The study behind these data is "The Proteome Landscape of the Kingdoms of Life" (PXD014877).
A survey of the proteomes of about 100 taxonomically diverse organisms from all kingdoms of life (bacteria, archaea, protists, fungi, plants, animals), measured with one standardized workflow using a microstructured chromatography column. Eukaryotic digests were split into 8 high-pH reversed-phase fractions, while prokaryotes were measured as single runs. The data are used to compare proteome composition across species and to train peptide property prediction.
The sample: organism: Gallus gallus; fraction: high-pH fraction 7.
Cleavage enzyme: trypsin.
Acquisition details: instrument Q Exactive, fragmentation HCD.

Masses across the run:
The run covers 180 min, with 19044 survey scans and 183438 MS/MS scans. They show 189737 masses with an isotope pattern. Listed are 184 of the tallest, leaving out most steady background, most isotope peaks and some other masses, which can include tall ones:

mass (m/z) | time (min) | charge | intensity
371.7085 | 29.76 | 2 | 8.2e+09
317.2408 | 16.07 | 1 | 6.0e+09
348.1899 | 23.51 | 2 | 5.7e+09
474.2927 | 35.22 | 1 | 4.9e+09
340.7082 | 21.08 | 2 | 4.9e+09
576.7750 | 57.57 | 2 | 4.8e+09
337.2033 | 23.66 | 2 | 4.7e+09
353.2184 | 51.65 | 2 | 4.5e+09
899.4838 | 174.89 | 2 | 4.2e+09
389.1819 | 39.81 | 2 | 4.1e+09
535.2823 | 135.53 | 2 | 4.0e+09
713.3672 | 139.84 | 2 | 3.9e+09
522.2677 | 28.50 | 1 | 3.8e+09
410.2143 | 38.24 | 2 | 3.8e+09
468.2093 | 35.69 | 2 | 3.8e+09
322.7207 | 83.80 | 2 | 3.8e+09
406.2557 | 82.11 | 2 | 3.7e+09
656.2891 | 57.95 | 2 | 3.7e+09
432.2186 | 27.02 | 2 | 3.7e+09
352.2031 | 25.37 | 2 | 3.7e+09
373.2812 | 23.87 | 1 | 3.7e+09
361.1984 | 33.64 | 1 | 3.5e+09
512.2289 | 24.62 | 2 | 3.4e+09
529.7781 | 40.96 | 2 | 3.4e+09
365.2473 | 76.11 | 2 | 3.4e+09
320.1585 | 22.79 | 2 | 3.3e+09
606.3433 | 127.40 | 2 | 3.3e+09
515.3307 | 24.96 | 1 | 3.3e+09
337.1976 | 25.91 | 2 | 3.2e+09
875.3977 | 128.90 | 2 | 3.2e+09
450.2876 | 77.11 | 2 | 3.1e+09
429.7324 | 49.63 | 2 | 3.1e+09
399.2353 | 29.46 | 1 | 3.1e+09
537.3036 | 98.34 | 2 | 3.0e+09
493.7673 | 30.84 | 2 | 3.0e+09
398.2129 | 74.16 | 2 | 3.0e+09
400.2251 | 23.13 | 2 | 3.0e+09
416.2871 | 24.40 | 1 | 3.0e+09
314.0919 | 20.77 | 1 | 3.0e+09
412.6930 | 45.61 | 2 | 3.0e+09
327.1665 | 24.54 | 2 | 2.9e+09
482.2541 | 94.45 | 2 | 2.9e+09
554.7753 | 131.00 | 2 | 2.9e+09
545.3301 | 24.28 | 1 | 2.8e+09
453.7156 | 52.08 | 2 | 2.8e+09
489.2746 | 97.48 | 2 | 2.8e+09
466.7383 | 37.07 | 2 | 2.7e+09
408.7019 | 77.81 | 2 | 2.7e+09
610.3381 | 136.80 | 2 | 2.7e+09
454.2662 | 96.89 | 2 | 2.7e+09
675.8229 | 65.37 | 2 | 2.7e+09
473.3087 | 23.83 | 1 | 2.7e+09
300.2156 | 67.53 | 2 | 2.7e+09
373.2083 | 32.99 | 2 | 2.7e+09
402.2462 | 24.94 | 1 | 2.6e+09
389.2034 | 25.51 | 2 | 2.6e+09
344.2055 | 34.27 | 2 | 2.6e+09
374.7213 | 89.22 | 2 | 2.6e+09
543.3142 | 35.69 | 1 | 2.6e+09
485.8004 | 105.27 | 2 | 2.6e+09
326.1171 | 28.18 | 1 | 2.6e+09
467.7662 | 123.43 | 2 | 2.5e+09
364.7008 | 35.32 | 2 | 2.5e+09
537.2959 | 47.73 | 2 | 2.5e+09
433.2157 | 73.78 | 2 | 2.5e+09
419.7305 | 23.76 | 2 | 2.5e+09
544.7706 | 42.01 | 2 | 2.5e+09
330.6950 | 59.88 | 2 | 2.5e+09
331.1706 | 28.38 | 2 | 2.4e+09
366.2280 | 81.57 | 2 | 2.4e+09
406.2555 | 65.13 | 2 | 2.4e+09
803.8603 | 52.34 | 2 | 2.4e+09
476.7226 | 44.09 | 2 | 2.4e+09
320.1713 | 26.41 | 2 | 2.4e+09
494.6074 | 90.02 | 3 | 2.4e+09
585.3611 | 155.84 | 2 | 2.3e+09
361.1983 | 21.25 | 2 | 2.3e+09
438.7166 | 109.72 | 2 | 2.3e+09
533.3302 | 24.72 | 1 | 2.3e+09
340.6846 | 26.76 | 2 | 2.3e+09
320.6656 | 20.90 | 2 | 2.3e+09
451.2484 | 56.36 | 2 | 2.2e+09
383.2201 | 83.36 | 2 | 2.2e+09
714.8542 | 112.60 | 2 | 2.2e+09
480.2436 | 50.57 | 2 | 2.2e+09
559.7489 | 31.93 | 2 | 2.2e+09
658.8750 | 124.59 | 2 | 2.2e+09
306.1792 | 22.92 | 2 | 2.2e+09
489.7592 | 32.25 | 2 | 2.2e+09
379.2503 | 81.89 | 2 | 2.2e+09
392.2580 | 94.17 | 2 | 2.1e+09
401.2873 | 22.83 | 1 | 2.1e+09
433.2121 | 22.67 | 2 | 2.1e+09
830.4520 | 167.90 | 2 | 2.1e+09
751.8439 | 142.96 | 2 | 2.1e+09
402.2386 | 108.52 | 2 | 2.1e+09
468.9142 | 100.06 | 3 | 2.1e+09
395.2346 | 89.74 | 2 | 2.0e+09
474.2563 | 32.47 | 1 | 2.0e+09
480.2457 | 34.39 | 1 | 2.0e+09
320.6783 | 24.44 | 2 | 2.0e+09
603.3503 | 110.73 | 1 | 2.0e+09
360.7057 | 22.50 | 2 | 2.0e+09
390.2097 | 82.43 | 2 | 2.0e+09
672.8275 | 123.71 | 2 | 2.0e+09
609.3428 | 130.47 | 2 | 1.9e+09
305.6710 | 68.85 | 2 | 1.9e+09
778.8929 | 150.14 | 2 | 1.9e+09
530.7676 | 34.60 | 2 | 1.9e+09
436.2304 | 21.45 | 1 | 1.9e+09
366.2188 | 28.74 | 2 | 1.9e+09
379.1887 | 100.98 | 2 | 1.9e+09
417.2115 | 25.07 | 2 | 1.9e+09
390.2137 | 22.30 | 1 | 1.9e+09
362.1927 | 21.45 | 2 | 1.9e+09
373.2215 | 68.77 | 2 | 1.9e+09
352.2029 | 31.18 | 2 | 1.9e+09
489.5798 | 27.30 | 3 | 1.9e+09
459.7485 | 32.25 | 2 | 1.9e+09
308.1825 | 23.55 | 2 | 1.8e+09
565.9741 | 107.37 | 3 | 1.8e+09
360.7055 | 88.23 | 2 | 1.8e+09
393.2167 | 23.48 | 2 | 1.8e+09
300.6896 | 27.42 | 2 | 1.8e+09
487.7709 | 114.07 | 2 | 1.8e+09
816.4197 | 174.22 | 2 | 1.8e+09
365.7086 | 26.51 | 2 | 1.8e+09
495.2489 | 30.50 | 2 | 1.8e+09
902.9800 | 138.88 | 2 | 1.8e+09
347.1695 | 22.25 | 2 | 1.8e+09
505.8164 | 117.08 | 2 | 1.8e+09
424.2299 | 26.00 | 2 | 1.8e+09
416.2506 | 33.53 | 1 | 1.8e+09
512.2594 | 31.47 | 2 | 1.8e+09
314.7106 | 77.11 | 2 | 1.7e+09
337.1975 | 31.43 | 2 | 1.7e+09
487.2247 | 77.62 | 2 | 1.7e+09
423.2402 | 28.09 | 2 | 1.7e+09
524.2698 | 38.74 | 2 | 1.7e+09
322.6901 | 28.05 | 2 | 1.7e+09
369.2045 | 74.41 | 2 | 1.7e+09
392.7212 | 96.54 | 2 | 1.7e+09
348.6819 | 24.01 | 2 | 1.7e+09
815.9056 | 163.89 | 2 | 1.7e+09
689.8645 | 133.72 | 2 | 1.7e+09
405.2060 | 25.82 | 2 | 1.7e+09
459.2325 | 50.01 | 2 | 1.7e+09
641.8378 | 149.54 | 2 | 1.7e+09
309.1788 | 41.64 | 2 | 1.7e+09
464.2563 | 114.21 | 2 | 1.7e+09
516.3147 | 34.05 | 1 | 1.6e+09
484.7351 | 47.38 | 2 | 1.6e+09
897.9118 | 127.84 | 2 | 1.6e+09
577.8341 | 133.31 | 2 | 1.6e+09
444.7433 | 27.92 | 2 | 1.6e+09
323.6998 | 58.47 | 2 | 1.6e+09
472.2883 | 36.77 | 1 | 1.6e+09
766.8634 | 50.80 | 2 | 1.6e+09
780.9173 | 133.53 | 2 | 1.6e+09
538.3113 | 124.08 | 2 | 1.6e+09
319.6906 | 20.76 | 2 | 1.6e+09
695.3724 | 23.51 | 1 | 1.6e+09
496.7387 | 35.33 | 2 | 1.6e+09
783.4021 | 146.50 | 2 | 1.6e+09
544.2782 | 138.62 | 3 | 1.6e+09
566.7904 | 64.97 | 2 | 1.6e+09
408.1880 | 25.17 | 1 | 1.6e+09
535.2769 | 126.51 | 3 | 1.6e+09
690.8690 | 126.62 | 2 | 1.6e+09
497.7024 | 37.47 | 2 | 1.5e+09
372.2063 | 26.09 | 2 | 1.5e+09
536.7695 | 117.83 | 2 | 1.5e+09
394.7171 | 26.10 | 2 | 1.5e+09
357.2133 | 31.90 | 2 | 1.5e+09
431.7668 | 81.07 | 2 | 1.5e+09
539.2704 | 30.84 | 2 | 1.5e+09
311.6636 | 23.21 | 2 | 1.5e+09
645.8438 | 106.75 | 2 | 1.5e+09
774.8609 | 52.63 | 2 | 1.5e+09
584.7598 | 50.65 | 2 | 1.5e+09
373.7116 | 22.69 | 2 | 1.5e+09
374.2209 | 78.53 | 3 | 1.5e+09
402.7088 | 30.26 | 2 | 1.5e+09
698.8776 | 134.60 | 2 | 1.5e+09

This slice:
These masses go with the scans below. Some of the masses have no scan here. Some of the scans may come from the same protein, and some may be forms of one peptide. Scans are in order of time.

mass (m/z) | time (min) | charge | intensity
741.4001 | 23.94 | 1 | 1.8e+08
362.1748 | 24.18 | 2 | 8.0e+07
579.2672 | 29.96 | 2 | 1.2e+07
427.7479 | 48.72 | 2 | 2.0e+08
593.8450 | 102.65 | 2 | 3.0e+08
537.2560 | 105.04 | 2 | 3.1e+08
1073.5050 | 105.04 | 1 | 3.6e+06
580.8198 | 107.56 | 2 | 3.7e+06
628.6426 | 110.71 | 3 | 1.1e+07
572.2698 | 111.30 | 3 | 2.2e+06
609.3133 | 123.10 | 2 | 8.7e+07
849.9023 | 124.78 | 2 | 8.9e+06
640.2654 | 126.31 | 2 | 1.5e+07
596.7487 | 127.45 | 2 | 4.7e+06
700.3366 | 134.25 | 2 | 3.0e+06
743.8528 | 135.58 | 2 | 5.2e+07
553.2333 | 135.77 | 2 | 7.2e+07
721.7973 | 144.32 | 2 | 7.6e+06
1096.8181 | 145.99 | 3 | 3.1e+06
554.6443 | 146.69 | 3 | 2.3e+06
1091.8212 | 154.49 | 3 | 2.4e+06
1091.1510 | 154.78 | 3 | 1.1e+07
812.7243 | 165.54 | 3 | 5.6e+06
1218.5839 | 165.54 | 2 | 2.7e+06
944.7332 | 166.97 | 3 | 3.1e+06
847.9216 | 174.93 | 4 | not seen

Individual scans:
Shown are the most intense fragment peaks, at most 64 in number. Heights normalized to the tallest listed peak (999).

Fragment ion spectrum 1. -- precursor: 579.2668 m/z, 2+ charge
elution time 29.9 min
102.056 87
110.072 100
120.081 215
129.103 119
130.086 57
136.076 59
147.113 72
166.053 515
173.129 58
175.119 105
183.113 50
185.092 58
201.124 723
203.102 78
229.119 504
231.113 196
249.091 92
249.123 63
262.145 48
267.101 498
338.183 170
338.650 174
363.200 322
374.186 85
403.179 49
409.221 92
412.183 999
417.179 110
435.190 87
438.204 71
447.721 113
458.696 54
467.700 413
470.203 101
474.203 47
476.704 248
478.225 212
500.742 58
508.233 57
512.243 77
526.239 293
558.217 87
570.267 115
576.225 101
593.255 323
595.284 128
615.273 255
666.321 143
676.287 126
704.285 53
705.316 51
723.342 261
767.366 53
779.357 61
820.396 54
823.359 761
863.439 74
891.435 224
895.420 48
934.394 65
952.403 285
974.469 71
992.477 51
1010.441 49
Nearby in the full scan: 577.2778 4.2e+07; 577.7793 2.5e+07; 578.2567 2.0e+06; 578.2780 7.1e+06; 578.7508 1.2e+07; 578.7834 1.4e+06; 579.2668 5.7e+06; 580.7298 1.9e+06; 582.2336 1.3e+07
Match: TVHAGEAGPATM[+15.9949]
Match confidence: 99%
Runners-up: none
Ions assigned: Imm-E 102.056, Imm-H 110.072, y(1) 166.053, a(2) 173.129, b(2)-H2O 183.113, b(2) 201.124, y(2)-CH4SO 203.102, y(2)-H2O 249.091, y(2) 267.101, b(3) 338.183, b(4) 409.221, y(4)-H2O 417.179, y(4) 435.190, y(10)-H2O 2+ 470.203, y(5)-H2O 474.203, prec-H2O 2+ 570.267, b(6) 595.284, b(7) 666.321, b(8) 723.342, b(9) 820.396, a(10) 863.439, b(10) 891.435, b(11)-H2O 974.469, b(11) 992.477

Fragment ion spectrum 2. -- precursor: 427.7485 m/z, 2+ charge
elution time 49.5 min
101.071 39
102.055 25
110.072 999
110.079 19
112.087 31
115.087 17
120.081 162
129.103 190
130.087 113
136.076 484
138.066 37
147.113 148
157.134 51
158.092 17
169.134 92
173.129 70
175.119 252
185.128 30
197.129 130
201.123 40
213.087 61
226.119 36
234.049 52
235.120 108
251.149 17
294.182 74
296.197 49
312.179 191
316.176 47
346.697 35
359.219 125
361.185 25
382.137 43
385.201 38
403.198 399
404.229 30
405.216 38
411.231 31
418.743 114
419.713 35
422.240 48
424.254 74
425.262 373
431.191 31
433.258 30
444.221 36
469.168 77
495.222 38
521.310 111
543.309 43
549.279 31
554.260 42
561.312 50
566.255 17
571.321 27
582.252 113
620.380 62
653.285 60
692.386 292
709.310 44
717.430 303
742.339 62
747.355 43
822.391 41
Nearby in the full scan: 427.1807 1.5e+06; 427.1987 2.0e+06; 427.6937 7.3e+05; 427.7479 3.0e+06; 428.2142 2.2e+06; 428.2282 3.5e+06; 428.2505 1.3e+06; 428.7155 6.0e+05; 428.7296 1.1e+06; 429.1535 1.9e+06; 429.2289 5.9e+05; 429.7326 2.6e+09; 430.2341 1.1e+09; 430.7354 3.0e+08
Match: HPVVQFK
Match confidence: 99%
Runners-up: none
Ions assigned: Imm-Q 101.071, Imm-H 110.072, Imm-F 120.081, y(1)-H2O 129.103, y(1)-NH3 130.087, y(1) 147.113, b(2) 235.120, y(2) 294.182, internal PVV 296.197, b(3)-H2O 316.176, y(6) 2+ 359.219, y(3)-H2O 404.229, y(3)-NH3 405.216, prec-H2O 2+ 418.743, y(3) 422.240, internal PVVQ 424.254, b(4) 433.258, y(4) 521.310, b(5)-H2O 543.309, b(5) 561.312, internal PVVQF 571.321, y(5) 620.380, y(6) 717.430

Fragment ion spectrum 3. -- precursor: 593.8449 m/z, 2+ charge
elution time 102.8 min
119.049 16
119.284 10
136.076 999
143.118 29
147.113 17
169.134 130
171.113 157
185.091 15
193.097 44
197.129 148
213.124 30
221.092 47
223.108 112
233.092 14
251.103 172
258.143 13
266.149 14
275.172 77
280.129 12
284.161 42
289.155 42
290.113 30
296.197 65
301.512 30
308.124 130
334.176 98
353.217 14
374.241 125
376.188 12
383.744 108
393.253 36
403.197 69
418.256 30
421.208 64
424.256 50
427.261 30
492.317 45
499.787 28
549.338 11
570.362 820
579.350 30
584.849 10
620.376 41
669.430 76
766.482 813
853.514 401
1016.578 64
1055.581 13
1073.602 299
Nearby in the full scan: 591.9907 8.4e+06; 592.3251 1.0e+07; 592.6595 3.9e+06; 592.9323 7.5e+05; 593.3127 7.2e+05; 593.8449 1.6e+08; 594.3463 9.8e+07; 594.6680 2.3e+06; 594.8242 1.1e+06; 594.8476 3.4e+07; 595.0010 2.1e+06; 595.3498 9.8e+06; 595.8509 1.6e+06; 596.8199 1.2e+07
Match: IGYSPVPVVGAK
Match confidence: 99%
Runners-up: none
Ions assigned: Imm-Y 136.076, a(2) 143.118, y(1) 147.113, internal PV-CO 169.134, b(2) 171.113, internal SP 185.091, internal GY-CO 193.097, internal PV 197.129, internal GY 221.092, internal YS-CO 223.108, internal YS-H2O 233.092, internal YS 251.103, y(3)-NH3 258.143, internal SPV-H2O 266.149, y(3) 275.172, internal SPV 284.161, internal GYS-H2O 290.113, internal VPV 296.197, internal GYS 308.124, b(3) 334.176, internal PVVG 353.217, y(4) 374.241, y(8) 2+ 383.744, internal PVPV 393.253, b(4)-H2O 403.197, y(9)-H2O 2+ 418.256, b(4) 421.208, internal PVVGA 424.256, y(9) 2+ 427.261, internal PVPVV 492.317, y(10)-H2O 2+ 499.787, internal PVPVVG 549.338, y(6) 570.362, y(7) 669.430, y(8) 766.482, y(9) 853.514, y(10) 1016.578, y(11)-H2O 1055.581, y(11) 1073.602

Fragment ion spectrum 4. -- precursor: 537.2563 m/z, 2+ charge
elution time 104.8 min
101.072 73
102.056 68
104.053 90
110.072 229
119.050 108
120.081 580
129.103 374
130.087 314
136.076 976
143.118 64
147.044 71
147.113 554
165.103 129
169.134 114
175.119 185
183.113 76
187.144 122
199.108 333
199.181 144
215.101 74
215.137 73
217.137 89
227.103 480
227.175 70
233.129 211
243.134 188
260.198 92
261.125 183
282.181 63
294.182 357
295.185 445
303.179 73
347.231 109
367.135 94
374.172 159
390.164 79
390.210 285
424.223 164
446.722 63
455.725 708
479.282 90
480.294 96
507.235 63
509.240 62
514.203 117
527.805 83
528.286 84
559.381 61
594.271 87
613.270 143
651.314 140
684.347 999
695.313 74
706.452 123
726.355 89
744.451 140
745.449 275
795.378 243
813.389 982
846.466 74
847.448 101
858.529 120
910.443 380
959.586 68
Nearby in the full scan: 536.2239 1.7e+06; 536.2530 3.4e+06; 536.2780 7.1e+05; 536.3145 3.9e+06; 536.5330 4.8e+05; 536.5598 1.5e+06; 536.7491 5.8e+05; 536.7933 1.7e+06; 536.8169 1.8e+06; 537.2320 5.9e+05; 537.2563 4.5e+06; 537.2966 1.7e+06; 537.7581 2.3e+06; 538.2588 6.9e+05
Match: YPEFFSAGR
Match confidence: 99%
Runners-up: none
Ions assigned: Imm-E 102.056, Imm-F 120.081, Imm-Y 136.076, y(1) 175.119, internal PE-CO 199.108, internal PE 227.103, a(2) 233.129, b(2) 261.125, y(3) 303.179, internal PEF 374.172, b(3) 390.164, y(4) 390.210, y(8)-H2O 2+ 446.722, y(8) 2+ 455.725, y(6) 684.347, y(7)-H2O 795.378, y(7) 813.389, y(8) 910.443

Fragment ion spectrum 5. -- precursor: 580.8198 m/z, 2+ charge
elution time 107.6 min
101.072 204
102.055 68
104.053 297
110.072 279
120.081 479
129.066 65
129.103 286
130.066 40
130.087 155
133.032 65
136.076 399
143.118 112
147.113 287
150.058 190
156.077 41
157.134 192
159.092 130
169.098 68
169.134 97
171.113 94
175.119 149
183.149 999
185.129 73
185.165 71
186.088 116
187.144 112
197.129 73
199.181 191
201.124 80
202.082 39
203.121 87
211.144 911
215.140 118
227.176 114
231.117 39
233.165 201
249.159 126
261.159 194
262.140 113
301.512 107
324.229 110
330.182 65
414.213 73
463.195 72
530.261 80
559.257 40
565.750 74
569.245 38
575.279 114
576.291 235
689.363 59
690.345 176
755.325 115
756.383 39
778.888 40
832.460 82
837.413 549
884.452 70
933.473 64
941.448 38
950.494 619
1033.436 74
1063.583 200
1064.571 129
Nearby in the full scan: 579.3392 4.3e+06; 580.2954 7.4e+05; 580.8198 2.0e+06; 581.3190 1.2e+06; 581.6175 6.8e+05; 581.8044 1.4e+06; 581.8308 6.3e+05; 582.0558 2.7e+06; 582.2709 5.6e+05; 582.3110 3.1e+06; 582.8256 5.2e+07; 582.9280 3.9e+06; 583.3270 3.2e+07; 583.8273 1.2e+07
Match: PLIFNSNIDK
Match confidence: 99%
Runners-up: none
Ions assigned: Imm-F 120.081, y(1)-H2O 129.103, y(1)-NH3 130.087, y(1) 147.113, a(2) 183.149, internal LI-CO 199.181, internal NS 202.082, b(2) 211.144, internal LI 227.176, internal IF-CO 233.165, internal IF 261.159, y(2) 262.140, b(3) 324.229, internal FNSN 463.195, y(6) 690.345, y(7) 837.413, y(8)-NH3 933.473, y(8) 950.494, y(9) 1063.583

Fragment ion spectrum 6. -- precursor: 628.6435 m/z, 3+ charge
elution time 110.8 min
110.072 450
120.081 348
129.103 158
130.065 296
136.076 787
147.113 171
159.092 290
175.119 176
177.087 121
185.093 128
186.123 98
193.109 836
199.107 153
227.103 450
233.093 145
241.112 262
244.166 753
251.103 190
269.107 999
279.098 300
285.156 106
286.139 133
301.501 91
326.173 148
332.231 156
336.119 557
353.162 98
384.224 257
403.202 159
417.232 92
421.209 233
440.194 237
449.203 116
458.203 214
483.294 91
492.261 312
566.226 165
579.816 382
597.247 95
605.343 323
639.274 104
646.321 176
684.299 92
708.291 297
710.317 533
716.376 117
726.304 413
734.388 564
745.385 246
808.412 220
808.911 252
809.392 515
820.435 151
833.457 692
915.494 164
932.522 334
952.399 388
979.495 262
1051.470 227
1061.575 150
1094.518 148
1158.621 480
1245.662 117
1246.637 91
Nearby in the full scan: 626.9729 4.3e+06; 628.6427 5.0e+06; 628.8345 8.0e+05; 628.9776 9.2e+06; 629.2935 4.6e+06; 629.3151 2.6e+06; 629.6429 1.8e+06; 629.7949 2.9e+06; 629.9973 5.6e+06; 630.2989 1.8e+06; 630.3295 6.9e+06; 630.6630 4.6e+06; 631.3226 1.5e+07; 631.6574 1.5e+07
Match: HMPSWSPEVVELC[+57.0215]K[+57.0215]K
Match confidence: 90%
Runners-up: none
Ions assigned: Imm-H 110.072, y(1)-H2O 129.103, y(1) 147.113, Imm-W 159.092, internal PS 185.093, b(4) 2+ 227.103, a(2) 241.112, b(2) 269.107, internal PEV 326.173, y(2) 332.231, y(6) 2+ 417.232, internal PSWS 458.203, y(3) 492.261, y(9) 2+ 579.816, y(4) 605.343, b(5) 639.274, internal PSWSPE 684.299, b(6)-H2O 708.291, y(11) 2+ 716.376, b(6) 726.304, y(5) 734.388, y(13) 2+ 808.412, y(13) 2+ isotope 808.911, y(6) 833.457, y(7)-NH3 915.494, y(7) 932.522, b(8) 952.399, b(9) 1051.470, y(8) 1061.575, y(9) 1158.621, y(10) 1245.662

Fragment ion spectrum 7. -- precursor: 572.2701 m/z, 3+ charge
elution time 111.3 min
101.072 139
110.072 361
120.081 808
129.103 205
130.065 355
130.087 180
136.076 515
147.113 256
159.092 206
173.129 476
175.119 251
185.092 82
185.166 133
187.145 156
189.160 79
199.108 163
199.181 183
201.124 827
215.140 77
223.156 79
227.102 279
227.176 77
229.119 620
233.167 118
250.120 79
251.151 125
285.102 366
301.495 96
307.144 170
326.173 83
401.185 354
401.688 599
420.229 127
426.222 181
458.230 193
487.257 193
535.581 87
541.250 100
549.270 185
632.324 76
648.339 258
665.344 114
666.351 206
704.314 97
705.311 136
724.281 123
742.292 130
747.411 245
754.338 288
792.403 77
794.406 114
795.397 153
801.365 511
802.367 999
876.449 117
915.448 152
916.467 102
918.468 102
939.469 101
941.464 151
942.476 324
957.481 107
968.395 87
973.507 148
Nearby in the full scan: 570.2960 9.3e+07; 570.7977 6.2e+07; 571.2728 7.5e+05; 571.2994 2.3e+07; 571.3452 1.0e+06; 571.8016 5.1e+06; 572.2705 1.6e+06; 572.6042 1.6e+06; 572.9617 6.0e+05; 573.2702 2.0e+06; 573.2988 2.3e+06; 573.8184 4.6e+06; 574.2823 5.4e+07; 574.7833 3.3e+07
Match: HM[+15.9949]PSWSPEVVELC[+57.0215]K
Match confidence: 99%
Runners-up: none
Ions assigned: Imm-H 110.072, y(1)-H2O 129.103, y(1)-NH3 130.087, y(1) 147.113, Imm-W 159.092, b(2) 285.102, y(2) 307.144, internal PEV 326.173, y(3) 420.229, y(8) 2+ 487.257, y(4) 549.270, y(5) 648.339, b(6)-H2O 724.281, b(6) 742.292, y(6) 747.411, y(7) 876.449, b(8) 968.395, y(8) 973.507

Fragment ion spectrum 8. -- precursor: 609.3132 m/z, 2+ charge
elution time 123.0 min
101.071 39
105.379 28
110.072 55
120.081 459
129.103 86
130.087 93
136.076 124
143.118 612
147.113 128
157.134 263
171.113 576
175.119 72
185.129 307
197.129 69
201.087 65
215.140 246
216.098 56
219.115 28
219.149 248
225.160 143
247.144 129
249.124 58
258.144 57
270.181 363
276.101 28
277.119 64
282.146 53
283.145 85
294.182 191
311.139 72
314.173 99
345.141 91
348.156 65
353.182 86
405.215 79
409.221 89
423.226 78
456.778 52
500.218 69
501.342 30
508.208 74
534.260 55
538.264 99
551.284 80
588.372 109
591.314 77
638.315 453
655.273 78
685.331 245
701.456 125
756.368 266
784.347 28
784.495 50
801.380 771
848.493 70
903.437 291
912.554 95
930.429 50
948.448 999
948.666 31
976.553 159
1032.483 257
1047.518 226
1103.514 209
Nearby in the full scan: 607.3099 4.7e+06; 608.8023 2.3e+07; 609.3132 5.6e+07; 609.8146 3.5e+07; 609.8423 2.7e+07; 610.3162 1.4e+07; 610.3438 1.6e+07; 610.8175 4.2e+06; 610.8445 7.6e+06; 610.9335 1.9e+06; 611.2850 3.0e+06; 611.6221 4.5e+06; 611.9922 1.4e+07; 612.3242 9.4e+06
Match: GLVFYSQEFK
Match confidence: 99%
Runners-up: none
Ions assigned: Imm-Q 101.071, Imm-F 120.081, y(1)-H2O 129.103, y(1)-NH3 130.087, Imm-Y 136.076, a(2) 143.118, y(1) 147.113, b(2) 171.113, internal SQ 216.098, internal VF-CO 219.149, internal VF 247.144, internal EF-CO 249.124, b(3) 270.181, internal EF 277.119, internal FY-CO 283.145, y(2) 294.182, internal FY 311.139, internal SQE 345.141, y(3)-H2O 405.215, y(3) 423.226, internal YSQE 508.208, y(4)-NH3 534.260, y(4) 551.284, y(5) 638.315, y(6)-NH3 784.347, y(6) 801.380, y(7)-H2O 930.429, y(7) 948.448, y(8) 1047.518
Apparently also in the isolation window: IAEFAFEYAR, charge 2, m/z 608.80; its peaks: y(1) 175.119, b(2) 185.129, b(3) 314.173, y(3) 409.221, y(4) 538.264, y(5) 685.331, y(6) 756.368, y(7) 903.437, y(8) 1032.483, y(9) 1103.514

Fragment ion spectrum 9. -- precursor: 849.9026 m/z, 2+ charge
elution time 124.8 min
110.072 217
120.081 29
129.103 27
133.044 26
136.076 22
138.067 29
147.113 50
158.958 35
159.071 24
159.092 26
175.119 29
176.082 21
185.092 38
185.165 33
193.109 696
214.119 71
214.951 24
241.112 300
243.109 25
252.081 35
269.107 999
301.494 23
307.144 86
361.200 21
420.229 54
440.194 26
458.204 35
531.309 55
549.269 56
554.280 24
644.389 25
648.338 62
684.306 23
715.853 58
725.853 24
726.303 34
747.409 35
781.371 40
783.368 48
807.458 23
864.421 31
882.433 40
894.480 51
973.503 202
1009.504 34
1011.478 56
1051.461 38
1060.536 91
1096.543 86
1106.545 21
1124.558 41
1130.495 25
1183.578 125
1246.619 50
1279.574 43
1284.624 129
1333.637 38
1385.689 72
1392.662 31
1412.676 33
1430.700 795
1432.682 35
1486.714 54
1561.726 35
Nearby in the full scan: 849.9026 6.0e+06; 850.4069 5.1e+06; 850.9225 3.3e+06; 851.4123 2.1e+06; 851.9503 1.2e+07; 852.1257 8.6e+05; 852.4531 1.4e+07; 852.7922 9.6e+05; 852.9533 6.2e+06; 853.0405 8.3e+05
Compared with scan 7, this peptide measures about 16.00 Da lighter. Shared peaks include scan 7's y(1), y(2), y(3), y(4), y(5), y(6) and y(8). Shifted by that mass: that scan's b(2) to 269.107, b(6) to 726.303.
Match: HMPSWSPEVVELC[+57.0215]K
Match confidence: 99%
Runners-up: none
Ions assigned: Imm-H 110.072, y(1)-H2O 129.103, Imm-C(cam) 133.044, y(1) 147.113, Imm-W 159.092, internal PS 185.092, a(2) 241.112, b(2) 269.107, y(2) 307.144, y(3) 420.229, internal PSWS 458.204, y(4) 549.269, internal PEVVE 554.280, y(5) 648.338, y(12) 2+ 715.853, b(6) 726.303, y(6) 747.409, y(13) 2+ 781.371, y(8) 973.503, b(9) 1051.461, y(9) 1060.536, y(10) 1246.619, b(11) 1279.574, y(11) 1333.637, b(12) 1392.662, y(12)-H2O 1412.676, y(12) 1430.700, y(13) 1561.726

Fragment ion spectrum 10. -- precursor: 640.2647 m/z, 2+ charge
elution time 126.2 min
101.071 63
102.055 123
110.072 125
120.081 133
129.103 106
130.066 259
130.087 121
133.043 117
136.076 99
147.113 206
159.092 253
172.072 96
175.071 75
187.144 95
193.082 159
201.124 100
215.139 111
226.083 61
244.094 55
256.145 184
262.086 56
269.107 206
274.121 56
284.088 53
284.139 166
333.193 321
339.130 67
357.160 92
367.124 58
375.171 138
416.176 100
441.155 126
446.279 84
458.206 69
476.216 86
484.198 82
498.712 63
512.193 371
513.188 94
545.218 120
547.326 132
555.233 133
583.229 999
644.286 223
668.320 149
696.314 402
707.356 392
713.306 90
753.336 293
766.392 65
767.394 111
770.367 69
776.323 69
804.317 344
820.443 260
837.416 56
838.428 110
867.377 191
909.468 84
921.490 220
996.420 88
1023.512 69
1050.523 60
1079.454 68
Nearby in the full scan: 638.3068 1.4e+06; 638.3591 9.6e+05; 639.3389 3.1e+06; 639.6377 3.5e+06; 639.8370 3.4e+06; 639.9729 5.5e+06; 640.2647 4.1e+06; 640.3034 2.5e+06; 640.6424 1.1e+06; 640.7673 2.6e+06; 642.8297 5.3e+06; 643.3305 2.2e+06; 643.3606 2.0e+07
Match: MHFEVC[+57.0215]PWSS
Match confidence: 99%
Runners-up: none
Ions assigned: Imm-E 102.055, Imm-H 110.072, Imm-F 120.081, Imm-C(cam) 133.043, Imm-W 159.092, y(2)-H2O 175.071, y(2) 193.082, b(2) 269.107, b(3) 416.176, y(4)-H2O 458.206, y(4) 476.216, b(4) 545.218, b(5) 644.286, a(6) 776.323, b(6) 804.317

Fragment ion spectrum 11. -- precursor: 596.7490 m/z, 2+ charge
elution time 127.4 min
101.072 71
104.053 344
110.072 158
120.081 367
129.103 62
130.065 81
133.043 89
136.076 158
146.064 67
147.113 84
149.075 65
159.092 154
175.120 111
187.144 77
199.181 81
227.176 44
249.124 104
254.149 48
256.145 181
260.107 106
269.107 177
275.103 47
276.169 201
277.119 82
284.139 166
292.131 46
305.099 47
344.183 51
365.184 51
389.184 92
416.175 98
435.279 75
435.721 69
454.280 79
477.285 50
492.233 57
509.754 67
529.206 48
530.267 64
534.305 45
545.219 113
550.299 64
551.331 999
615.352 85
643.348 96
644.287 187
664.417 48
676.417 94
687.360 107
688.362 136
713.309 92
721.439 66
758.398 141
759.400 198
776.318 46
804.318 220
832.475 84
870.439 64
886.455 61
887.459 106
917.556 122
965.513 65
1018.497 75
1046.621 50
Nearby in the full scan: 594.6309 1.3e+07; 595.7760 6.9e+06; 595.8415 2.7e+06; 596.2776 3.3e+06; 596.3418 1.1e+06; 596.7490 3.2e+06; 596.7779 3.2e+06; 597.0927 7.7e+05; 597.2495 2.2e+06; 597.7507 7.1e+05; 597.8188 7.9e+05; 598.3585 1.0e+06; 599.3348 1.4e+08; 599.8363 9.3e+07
Compared with scan 10, this peptide measures about 87.03 Da lighter. The peaks in common include scan 10's b(2), b(3), b(4), b(5) and b(6). Moved by the same mass: that scan's y(4) to 389.184 (y(3) here).
Match: MHFEVC[+57.0215]PWS
Match confidence: 99%
Runners-up: none
Ions assigned: Imm-M 104.053, Imm-H 110.072, Imm-F 120.081, Imm-C(cam) 133.043, Imm-W 159.092, b(2) 269.107, y(2) 292.131, y(3) 389.184, b(3) 416.175, b(4) 545.219, b(5) 644.287, b(6) 804.318

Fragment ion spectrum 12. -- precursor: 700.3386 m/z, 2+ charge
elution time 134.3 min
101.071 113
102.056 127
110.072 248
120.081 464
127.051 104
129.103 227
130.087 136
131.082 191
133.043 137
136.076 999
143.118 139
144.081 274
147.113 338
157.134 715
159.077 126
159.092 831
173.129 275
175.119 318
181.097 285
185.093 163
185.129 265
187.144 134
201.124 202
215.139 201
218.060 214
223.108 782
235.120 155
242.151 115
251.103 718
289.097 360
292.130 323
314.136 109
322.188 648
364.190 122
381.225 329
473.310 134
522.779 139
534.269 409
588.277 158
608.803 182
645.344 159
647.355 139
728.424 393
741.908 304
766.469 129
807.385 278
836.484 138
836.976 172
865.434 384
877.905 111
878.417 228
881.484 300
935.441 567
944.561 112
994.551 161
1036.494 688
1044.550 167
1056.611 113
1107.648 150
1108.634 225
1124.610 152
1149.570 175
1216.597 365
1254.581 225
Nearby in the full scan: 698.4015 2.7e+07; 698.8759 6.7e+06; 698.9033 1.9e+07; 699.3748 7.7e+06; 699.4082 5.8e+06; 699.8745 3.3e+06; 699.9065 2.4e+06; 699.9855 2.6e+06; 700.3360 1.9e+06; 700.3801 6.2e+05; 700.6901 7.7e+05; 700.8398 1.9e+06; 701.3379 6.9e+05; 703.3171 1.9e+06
Match: SYLTGAC[+57.0215]LPDFR
Match confidence: 99%
Runners-up: none
Ions assigned: Imm-F 120.081, Imm-C(cam) 133.043, Imm-Y 136.076, y(1) 175.119, a(2) 223.108, b(2) 251.103, internal GAC[+57.0215] 289.097, y(2) 322.188, b(3) 364.190, y(4) 534.269, y(5) 647.355, y(6) 807.385, y(7) 878.417, y(8) 935.441, y(9) 1036.494, y(10) 1149.570

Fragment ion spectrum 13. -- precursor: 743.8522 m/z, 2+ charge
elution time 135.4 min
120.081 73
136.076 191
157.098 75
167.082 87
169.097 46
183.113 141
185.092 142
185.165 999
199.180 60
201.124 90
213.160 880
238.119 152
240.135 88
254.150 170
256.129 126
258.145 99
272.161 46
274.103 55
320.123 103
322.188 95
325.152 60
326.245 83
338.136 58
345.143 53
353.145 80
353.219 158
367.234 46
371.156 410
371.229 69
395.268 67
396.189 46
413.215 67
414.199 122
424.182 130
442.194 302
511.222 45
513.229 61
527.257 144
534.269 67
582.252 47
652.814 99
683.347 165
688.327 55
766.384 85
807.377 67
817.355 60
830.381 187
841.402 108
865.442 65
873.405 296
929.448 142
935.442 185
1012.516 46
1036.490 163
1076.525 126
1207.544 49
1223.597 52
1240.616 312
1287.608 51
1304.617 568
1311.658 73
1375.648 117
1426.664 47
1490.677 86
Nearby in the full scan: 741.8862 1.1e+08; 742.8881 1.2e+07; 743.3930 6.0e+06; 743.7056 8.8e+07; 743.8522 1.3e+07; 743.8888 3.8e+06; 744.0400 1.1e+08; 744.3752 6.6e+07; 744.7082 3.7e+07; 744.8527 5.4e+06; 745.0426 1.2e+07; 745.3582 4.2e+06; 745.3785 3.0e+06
Compared with scan 12, the neutral mass is about 87.03 Da heavier. Recurring here: that scan's y(2), y(4), y(6), y(8) and y(9). Moved by the same mass: that scan's b(2) to 338.136 (b(3) here).
Match: SSYLTGAC[+57.0215]LPDFR
Match confidence: 85%
Runners-up: another sequence or form (15%)
Ions assigned: Imm-F 120.081, Imm-Y 136.076, b(3)-H2O 320.123, y(2) 322.188, b(3) 338.136, y(4) 534.269, y(6) 807.377, y(8) 935.442, y(9) 1036.490

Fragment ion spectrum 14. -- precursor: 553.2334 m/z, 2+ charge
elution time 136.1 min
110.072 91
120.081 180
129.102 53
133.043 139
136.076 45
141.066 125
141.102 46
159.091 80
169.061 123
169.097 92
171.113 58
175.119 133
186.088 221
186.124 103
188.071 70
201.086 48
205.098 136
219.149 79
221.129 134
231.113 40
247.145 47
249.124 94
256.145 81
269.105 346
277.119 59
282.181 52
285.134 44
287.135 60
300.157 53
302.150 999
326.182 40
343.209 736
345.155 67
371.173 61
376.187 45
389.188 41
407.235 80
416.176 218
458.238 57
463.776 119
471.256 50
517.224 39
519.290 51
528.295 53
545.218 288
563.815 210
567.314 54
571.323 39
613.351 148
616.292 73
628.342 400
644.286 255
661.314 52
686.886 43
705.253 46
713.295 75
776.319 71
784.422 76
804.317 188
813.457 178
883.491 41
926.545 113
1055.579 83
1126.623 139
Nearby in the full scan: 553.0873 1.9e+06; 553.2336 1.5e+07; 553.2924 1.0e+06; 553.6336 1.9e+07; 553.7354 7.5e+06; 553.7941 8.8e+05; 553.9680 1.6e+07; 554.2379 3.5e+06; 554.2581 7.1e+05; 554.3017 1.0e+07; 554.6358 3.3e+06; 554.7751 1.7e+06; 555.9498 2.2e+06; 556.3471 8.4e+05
Against scan 11, the neutral mass is about 87.03 Da lighter. The peaks in common include that scan's b(2), b(3), b(4), b(5) and b(6). Shifted by that mass: scan 11's y(2) to 205.098 (y(1) here), y(3) to 302.150 (y(2) here).
Match: MHFEVC[+57.0215]PW
Match confidence: 99%
Runners-up: none
Ions assigned: Imm-H 110.072, Imm-F 120.081, Imm-C(cam) 133.043, Imm-W 159.091, y(1) 205.098, b(2) 269.105, y(2) 302.150, internal FEV 376.187, b(3) 416.176, a(4) 517.224, b(4) 545.218, a(5) 616.292, b(5) 644.286, a(6) 776.319, b(6) 804.317

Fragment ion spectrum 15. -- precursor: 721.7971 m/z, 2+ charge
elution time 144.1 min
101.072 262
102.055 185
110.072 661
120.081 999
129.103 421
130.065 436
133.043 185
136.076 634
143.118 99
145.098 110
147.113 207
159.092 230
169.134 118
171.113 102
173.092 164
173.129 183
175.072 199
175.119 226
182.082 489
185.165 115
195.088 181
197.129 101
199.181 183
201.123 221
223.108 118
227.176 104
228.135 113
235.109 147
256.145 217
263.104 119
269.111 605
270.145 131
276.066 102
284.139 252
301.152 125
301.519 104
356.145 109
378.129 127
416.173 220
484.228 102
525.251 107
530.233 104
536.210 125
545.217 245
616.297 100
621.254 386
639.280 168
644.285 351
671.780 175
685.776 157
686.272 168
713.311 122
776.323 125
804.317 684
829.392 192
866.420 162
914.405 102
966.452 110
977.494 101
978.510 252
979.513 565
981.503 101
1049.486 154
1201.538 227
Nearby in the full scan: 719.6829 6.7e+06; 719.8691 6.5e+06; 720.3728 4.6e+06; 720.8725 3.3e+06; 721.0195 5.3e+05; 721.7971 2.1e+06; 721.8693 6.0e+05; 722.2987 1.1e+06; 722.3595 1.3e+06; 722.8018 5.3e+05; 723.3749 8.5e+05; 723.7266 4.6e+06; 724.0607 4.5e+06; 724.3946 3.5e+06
Compared with scan 10, the neutral mass is about 163.06 Da heavier. Shared peaks include that scan's b(2), b(3), b(4), b(5) and b(6). Moved by the same mass: that scan's y(2) to 356.145 (y(3) here), y(4) to 639.280 (y(5) here).
Match: MHFEVC[+57.0215]PWSSY
Match confidence: 99%
Runners-up: none
Ions assigned: Imm-E 102.055, Imm-H 110.072, Imm-F 120.081, Imm-C(cam) 133.043, Imm-Y 136.076, Imm-W 159.092, internal SS 175.072, y(1) 182.082, internal PW-CO 256.145, b(2) 269.111, internal PW 284.139, y(3) 356.145, b(3) 416.173, b(4) 545.217, y(5) 639.280, b(5) 644.285, a(6) 776.323, b(6) 804.317

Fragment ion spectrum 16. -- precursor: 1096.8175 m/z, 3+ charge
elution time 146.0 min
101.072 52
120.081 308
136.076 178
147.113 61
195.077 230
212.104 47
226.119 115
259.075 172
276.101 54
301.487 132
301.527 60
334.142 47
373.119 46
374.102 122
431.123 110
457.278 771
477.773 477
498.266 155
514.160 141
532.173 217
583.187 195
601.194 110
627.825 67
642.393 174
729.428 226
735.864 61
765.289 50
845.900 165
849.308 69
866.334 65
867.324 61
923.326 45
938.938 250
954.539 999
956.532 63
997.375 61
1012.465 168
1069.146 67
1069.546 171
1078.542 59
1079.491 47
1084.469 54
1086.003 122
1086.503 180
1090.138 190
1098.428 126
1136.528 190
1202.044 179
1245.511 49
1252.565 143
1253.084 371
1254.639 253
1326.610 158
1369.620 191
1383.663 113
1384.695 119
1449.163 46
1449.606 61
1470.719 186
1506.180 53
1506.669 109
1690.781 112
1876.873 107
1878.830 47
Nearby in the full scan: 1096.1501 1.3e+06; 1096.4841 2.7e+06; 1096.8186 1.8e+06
Match: QM[+15.9949]DGTSFTMTFFGEGYSEGQDPQSGKPNVK picked at isotope +2
Match confidence: 99%
Runners-up: none
Ions assigned: a(1) 101.072, Imm-F 120.081, Imm-Y 136.076, y(1) 147.113, b(2)-CH4SO 212.104, internal PQ 226.119, b(2)-NH3 259.075, b(2) 276.101, internal TMT 334.142, b(3)-H2O 373.119, b(3)-NH3 374.102, b(4)-NH3 431.123, y(4) 457.278, y(9) 2+ 477.773, internal PQSGK 498.266, b(5)-NH3 532.173, y(12) 2+ 627.825, y(6) 642.393, y(7) 729.428, y(14) 2+ 735.864, b(7)-H2O 765.289, y(16) 2+ 845.900, b(8)-H2O 866.334, b(8)-NH3 867.324, y(18) 2+ 938.938, y(9) 954.539, b(9)-H2O 997.375, y(19) 2+ 1012.465, y(10) 1069.546, y(20) 2+ 1086.003, y(20) 2+ isotope 1086.503, prec-H2O 3+ 1090.138, b(10)-H2O 1098.428, y(21) 2+ 1136.528, y(22) 2+ 1202.044, b(11)-H2O 1245.511, y(23) 2+ 1252.565, y(12) 1254.639, y(25) 2+ 1369.620, y(13) 1383.663, b(13)-H2O 1449.606, y(14) 1470.719, y(28) 2+ 1506.180, y(28) 2+ isotope 1506.669, y(16) 1690.781, y(18) 1876.873

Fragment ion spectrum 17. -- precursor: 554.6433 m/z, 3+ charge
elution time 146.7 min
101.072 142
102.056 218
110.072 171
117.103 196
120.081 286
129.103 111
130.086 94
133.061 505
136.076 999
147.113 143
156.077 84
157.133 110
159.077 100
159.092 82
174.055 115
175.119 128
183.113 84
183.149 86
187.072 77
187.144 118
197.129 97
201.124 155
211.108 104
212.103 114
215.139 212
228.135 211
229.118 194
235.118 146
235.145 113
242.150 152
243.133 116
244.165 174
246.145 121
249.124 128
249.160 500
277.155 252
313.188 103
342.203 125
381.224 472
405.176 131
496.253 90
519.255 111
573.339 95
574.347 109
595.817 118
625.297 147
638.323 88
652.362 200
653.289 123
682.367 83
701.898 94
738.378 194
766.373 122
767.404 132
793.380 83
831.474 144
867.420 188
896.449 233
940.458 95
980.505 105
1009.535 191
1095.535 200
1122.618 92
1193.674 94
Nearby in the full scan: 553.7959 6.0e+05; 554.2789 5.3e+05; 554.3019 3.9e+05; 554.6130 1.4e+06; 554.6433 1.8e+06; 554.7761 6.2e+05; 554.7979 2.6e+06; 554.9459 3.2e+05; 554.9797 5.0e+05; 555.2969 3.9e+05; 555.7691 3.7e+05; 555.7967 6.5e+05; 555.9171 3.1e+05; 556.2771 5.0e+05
Match: VQAAVALLEDSAHLPK
Match confidence: 99%
Runners-up: none
Ions assigned: Imm-Q 101.072, Imm-E 102.056, Imm-H 110.072, y(1)-H2O 129.103, y(1)-NH3 130.086, y(1) 147.113, b(2)-NH3 211.108, b(2) 228.135, y(2) 244.165, y(7) 767.404, y(8) 896.449, y(9) 1009.535, y(10) 1122.618

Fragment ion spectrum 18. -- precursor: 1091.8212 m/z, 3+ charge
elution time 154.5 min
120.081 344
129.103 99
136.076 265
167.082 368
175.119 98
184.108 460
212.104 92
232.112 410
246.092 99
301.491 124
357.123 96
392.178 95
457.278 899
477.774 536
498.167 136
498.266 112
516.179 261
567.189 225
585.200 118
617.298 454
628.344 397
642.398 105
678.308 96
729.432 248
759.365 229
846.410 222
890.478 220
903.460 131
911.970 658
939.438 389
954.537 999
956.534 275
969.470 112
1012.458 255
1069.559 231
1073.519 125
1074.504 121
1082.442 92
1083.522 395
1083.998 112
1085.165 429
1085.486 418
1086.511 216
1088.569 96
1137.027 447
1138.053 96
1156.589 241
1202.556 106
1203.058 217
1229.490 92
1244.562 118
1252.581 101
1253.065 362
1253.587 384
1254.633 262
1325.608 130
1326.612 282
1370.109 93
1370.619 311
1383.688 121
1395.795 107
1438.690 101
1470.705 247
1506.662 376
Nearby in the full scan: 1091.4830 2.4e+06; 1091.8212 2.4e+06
Match: QMDGTSFTMTFFGEGYSEGQDPQSGKPNVK picked at isotope +3
Match confidence: 55%
Runners-up: QMDGTSFTMTFFGEGYSEGQ[+0.9840]DPQSGKPNVK picked at isotope +2 (35%)
Deamidation and a 13C precursor both add about 1 Da.
Ions assigned (best match): Imm-F 120.081, y(1)-H2O 129.103, Imm-Y 136.076, a(2) 232.112, b(3)-H2O 357.123, y(4) 457.278, y(9) 2+ 477.774, internal PQSGK 498.266, b(5)-NH3 516.179, y(6) 642.398, y(7) 729.432, y(9) 954.537, y(19) 2+ 1012.458, y(10) 1069.559, b(10)-H2O 1082.442, b(11)-H2O 1229.490, y(23) 2+ 1252.581, y(12) 1254.633, y(13) 1383.688, y(14) 1470.705

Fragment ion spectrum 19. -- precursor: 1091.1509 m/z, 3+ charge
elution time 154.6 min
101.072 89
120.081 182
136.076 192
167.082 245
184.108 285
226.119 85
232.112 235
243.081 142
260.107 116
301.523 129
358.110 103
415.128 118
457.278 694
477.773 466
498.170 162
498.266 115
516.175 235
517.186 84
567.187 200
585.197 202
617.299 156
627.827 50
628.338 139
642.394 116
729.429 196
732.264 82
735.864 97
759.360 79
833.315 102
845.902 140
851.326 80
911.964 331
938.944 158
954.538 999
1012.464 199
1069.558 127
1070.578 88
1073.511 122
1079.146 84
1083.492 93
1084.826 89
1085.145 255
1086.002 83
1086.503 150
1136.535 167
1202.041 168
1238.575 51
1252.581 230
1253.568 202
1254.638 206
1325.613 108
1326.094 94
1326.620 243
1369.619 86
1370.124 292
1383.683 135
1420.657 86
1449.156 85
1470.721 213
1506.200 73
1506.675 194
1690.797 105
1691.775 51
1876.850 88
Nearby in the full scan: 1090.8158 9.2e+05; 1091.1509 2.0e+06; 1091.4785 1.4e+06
Match: QMDGTSFTMTFFGEGYSEGQDPQSGKPNVK picked at isotope +1
Match confidence: 98%
Runners-up: none
Ions assigned: a(1) 101.072, Imm-F 120.081, Imm-Y 136.076, internal PQ 226.119, a(2) 232.112, b(2)-NH3 243.081, b(2) 260.107, b(3)-NH3 358.110, b(4)-NH3 415.128, y(4) 457.278, y(9) 2+ 477.773, internal PQSGK 498.266, b(5)-NH3 516.175, y(12) 2+ 627.827, y(6) 642.394, y(7) 729.429, y(14) 2+ 735.864, y(16) 2+ 845.902, b(8)-NH3 851.326, y(18) 2+ 938.944, y(9) 954.538, y(19) 2+ 1012.464, y(10) 1069.558, prec-H2O 3+ 1084.826, prec-NH3 3+ 1085.145, y(20) 2+ 1086.002, y(20) 2+ isotope 1086.503, y(21) 2+ 1136.535, y(22) 2+ 1202.041, y(23) 2+ 1252.581, y(12) 1254.638, y(24) 2+ 1326.094, y(25) 2+ 1369.619, y(25) 2+ isotope 1370.124, y(13) 1383.683, y(14) 1470.721, y(28) 2+ 1506.200, y(16) 1690.797, y(18) 1876.850

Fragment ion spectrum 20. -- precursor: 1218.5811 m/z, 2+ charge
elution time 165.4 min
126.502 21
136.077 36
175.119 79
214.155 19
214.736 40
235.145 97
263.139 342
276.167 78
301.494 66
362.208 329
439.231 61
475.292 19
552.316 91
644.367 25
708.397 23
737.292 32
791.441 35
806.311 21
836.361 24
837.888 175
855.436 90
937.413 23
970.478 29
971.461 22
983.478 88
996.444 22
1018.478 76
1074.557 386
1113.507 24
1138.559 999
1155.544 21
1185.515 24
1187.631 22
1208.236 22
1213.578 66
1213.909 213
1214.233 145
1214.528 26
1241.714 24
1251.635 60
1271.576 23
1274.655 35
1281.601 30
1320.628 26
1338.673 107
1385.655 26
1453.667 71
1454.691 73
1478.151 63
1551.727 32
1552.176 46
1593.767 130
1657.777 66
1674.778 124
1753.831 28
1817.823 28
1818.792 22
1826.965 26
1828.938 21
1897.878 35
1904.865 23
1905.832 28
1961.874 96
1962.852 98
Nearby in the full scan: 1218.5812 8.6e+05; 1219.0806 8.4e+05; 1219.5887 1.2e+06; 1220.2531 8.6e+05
Match: VYVIGSC[+57.0215]GFDSIPADM[+15.9949]GVLYTR
Match confidence: 99%
Runners-up: none
Ions assigned: Imm-Y 136.077, y(1) 175.119, a(2) 235.145, b(2) 263.139, y(2) 276.167, b(3) 362.208, y(3) 439.231, b(4) 475.292, y(4) 552.316, y(7)-CH4SO 791.441, y(7) 855.436, y(10)-CH4SO 1074.557, y(10) 1138.559, b(11) 1185.515, y(11) 1251.635, y(12) 1338.673, y(15) 1657.777, y(16)-CH4SO 1753.831, y(16) 1817.823, y(18)-CH4SO 1897.878, y(17) 1904.865, y(18) 1961.874

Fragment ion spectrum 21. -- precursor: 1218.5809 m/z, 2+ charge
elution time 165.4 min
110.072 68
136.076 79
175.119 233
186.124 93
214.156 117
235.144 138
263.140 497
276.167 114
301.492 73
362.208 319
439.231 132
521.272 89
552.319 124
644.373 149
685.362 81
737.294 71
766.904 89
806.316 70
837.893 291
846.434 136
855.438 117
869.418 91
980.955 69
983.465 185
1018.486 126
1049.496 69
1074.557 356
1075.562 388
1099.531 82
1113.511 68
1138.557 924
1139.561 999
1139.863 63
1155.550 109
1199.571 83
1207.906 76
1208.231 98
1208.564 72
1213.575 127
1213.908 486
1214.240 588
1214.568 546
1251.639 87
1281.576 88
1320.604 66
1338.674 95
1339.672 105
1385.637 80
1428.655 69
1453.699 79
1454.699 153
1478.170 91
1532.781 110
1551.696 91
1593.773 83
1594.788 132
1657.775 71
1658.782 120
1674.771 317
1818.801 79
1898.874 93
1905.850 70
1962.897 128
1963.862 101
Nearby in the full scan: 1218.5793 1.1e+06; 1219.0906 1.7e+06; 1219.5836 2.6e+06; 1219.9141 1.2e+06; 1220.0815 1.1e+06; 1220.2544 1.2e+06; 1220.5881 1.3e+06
Same precursor as scan 20 and at about the same time. Recurring here: that scan's y(1), y(2), y(3), y(4), y(7), y(10), y(11) and y(12).
Match: VYVIGSC[+57.0215]GFDSIPADM[+15.9949]GVLYTR
Match confidence: 99%
Runners-up: none
Ions assigned: Imm-Y 136.076, y(1) 175.119, a(2) 235.144, b(2) 263.140, y(2) 276.167, b(3) 362.208, y(3) 439.231, y(4) 552.319, y(7) 855.438, b(9) 983.465, y(10)-CH4SO 1074.557, y(10)-CH4SO isotope 1075.562, y(10) 1138.557, y(10) isotope 1139.561, y(11) 1251.639, y(12) 1338.674, y(12) isotope 1339.672, y(13) 1453.699

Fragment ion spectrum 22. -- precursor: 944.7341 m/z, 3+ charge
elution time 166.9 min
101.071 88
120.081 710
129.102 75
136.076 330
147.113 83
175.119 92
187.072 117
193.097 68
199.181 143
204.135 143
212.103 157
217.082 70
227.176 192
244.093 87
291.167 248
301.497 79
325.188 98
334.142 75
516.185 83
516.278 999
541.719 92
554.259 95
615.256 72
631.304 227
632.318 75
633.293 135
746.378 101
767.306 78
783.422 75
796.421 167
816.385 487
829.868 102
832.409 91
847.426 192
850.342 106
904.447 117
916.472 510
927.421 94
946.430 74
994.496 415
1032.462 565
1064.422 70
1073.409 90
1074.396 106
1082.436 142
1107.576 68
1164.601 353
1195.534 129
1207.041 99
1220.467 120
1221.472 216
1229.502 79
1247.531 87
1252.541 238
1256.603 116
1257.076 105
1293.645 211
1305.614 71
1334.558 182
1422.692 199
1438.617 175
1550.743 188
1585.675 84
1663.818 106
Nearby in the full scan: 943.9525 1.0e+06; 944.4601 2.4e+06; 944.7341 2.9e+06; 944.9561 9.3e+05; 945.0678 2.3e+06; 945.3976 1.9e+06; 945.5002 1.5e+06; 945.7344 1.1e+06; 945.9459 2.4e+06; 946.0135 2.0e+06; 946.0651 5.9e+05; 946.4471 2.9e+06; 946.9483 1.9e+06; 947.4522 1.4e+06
Match: QMDGTSFTMTFFGEGYSEGQDPQSGK
Match confidence: 90%
Runners-up: none
Ions assigned: a(1) 101.071, Imm-F 120.081, y(1)-H2O 129.102, Imm-Y 136.076, y(1) 147.113, internal GE 187.072, y(2) 204.135, internal SE 217.082, internal QD 244.093, y(3) 291.167, internal TMT 334.142, b(5)-NH3 516.185, y(5) 516.278, y(6) 631.304, b(7) 767.306, y(8) 816.385, b(8)-H2O 850.342, y(9)-H2O 927.421, y(10) 1032.462, b(10)-H2O 1082.436, y(11) 1195.534, b(11)-H2O 1229.502, y(12) 1252.541, y(14) 1438.617, y(15) 1585.675

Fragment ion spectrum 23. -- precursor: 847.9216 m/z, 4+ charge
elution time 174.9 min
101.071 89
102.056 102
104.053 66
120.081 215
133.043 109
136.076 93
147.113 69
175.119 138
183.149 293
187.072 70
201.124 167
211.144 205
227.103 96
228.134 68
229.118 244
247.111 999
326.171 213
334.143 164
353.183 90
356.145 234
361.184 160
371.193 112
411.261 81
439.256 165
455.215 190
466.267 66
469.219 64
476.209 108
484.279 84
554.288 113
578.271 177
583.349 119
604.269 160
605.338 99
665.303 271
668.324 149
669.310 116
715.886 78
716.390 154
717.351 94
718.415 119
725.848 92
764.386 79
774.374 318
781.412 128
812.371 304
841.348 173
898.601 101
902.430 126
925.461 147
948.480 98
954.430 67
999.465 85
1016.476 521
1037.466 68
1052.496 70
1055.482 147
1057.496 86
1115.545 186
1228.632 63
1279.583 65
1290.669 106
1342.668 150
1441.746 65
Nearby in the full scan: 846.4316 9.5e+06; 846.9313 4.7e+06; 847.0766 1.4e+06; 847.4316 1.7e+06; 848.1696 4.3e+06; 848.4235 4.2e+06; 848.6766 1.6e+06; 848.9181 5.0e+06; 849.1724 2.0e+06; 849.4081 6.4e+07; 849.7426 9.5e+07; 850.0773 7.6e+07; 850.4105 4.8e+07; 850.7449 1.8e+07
Match: VEPIPWGQAEGDLTPEEVVNLVNQGLQDGER
Match confidence: 99%
Runners-up: none
Ions assigned: Imm-Q 101.071, Imm-E 102.056, y(1) 175.119, a(2) 201.124, b(2) 229.118, b(3) 326.171, internal PEE 356.145, y(3) 361.184, a(4) 411.261, b(4) 439.256, internal PEEV 455.215, internal PWGQ 469.219, y(4) 476.209, y(5) 604.269, internal PEEVVN 668.324, y(6) 717.351, y(7) 774.374, y(8) 902.430, y(17) 2+ 948.480, y(9) 1016.476, y(10) 1115.545, y(11) 1228.632, b(12) 1279.583, y(12) 1342.668, y(13) 1441.746

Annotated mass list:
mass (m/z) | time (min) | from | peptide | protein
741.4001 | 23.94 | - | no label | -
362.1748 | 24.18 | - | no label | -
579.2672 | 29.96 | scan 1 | TVHAGEAGPATM[+15.9949] | ADA
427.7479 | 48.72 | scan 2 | HPVVQFK | ADA
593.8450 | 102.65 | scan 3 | IGYSPVPVVGAK | SCCPDH
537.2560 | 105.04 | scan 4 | YPEFFSAGR | SCCPDH
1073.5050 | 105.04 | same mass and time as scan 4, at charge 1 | YPEFFSAGR | SCCPDH
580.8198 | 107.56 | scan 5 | PLIFNSNIDK | ADA
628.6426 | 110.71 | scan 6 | HMPSWSPEVVELC[+57.0215]K[+57.0215]K | ADA
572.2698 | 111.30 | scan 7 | HM[+15.9949]PSWSPEVVELC[+57.0215]K | ADA
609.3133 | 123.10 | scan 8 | GLVFYSQEFK | SCCPDH
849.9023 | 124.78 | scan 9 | HMPSWSPEVVELC[+57.0215]K | ADA
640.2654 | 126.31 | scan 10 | MHFEVC[+57.0215]PWSS | ADA
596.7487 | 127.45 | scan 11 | MHFEVC[+57.0215]PWS | ADA
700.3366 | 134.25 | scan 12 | SYLTGAC[+57.0215]LPDFR | ADA
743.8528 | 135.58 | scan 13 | SSYLTGAC[+57.0215]LPDFR | ADA
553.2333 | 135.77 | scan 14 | MHFEVC[+57.0215]PW | ADA
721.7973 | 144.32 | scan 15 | MHFEVC[+57.0215]PWSSY | ADA
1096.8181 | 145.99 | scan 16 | QM[+15.9949]DGTSFTMTFFGEGYSEGQDPQSGKPNVK picked at isotope +2 | SCCPDH
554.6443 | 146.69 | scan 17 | VQAAVALLEDSAHLPK | SCCPDH
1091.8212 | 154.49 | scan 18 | QMDGTSFTMTFFGEGYSEGQDPQSGKPNVK picked at isotope +3 (uncertain) | SCCPDH
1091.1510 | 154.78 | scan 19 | QMDGTSFTMTFFGEGYSEGQDPQSGKPNVK picked at isotope +1 | SCCPDH
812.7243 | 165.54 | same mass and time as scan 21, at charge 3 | VYVIGSC[+57.0215]GFDSIPADM[+15.9949]GVLYTR | SCCPDH
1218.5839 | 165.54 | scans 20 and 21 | VYVIGSC[+57.0215]GFDSIPADM[+15.9949]GVLYTR | SCCPDH
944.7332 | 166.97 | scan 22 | QMDGTSFTMTFFGEGYSEGQDPQSGK | SCCPDH
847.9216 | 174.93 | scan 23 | VEPIPWGQAEGDLTPEEVVNLVNQGLQDGER | ADA

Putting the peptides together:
- Scans 1, 2, 5, 6, 7, 9, 10, 11, 12, 13, 14, 15 and 23: 12 peptides of Adenosine deaminase (ADA, Q5ZKP6). These scans cover residues 113-143, 158-172, 210-221, 255-275, 277-283 and 296-305 of its 357 residues.
- Scans 3, 4, 8, 16, 17, 18, 19, 20, 21 and 22: 7 peptides of Saccharopine dehydrogenase-like oxidoreductase (SCCPDH, A0A8V0XZS5). These scans cover residues 151-172, 226-237, 242-251, 321-329, 339-368 and 388-403 of its 438 residues.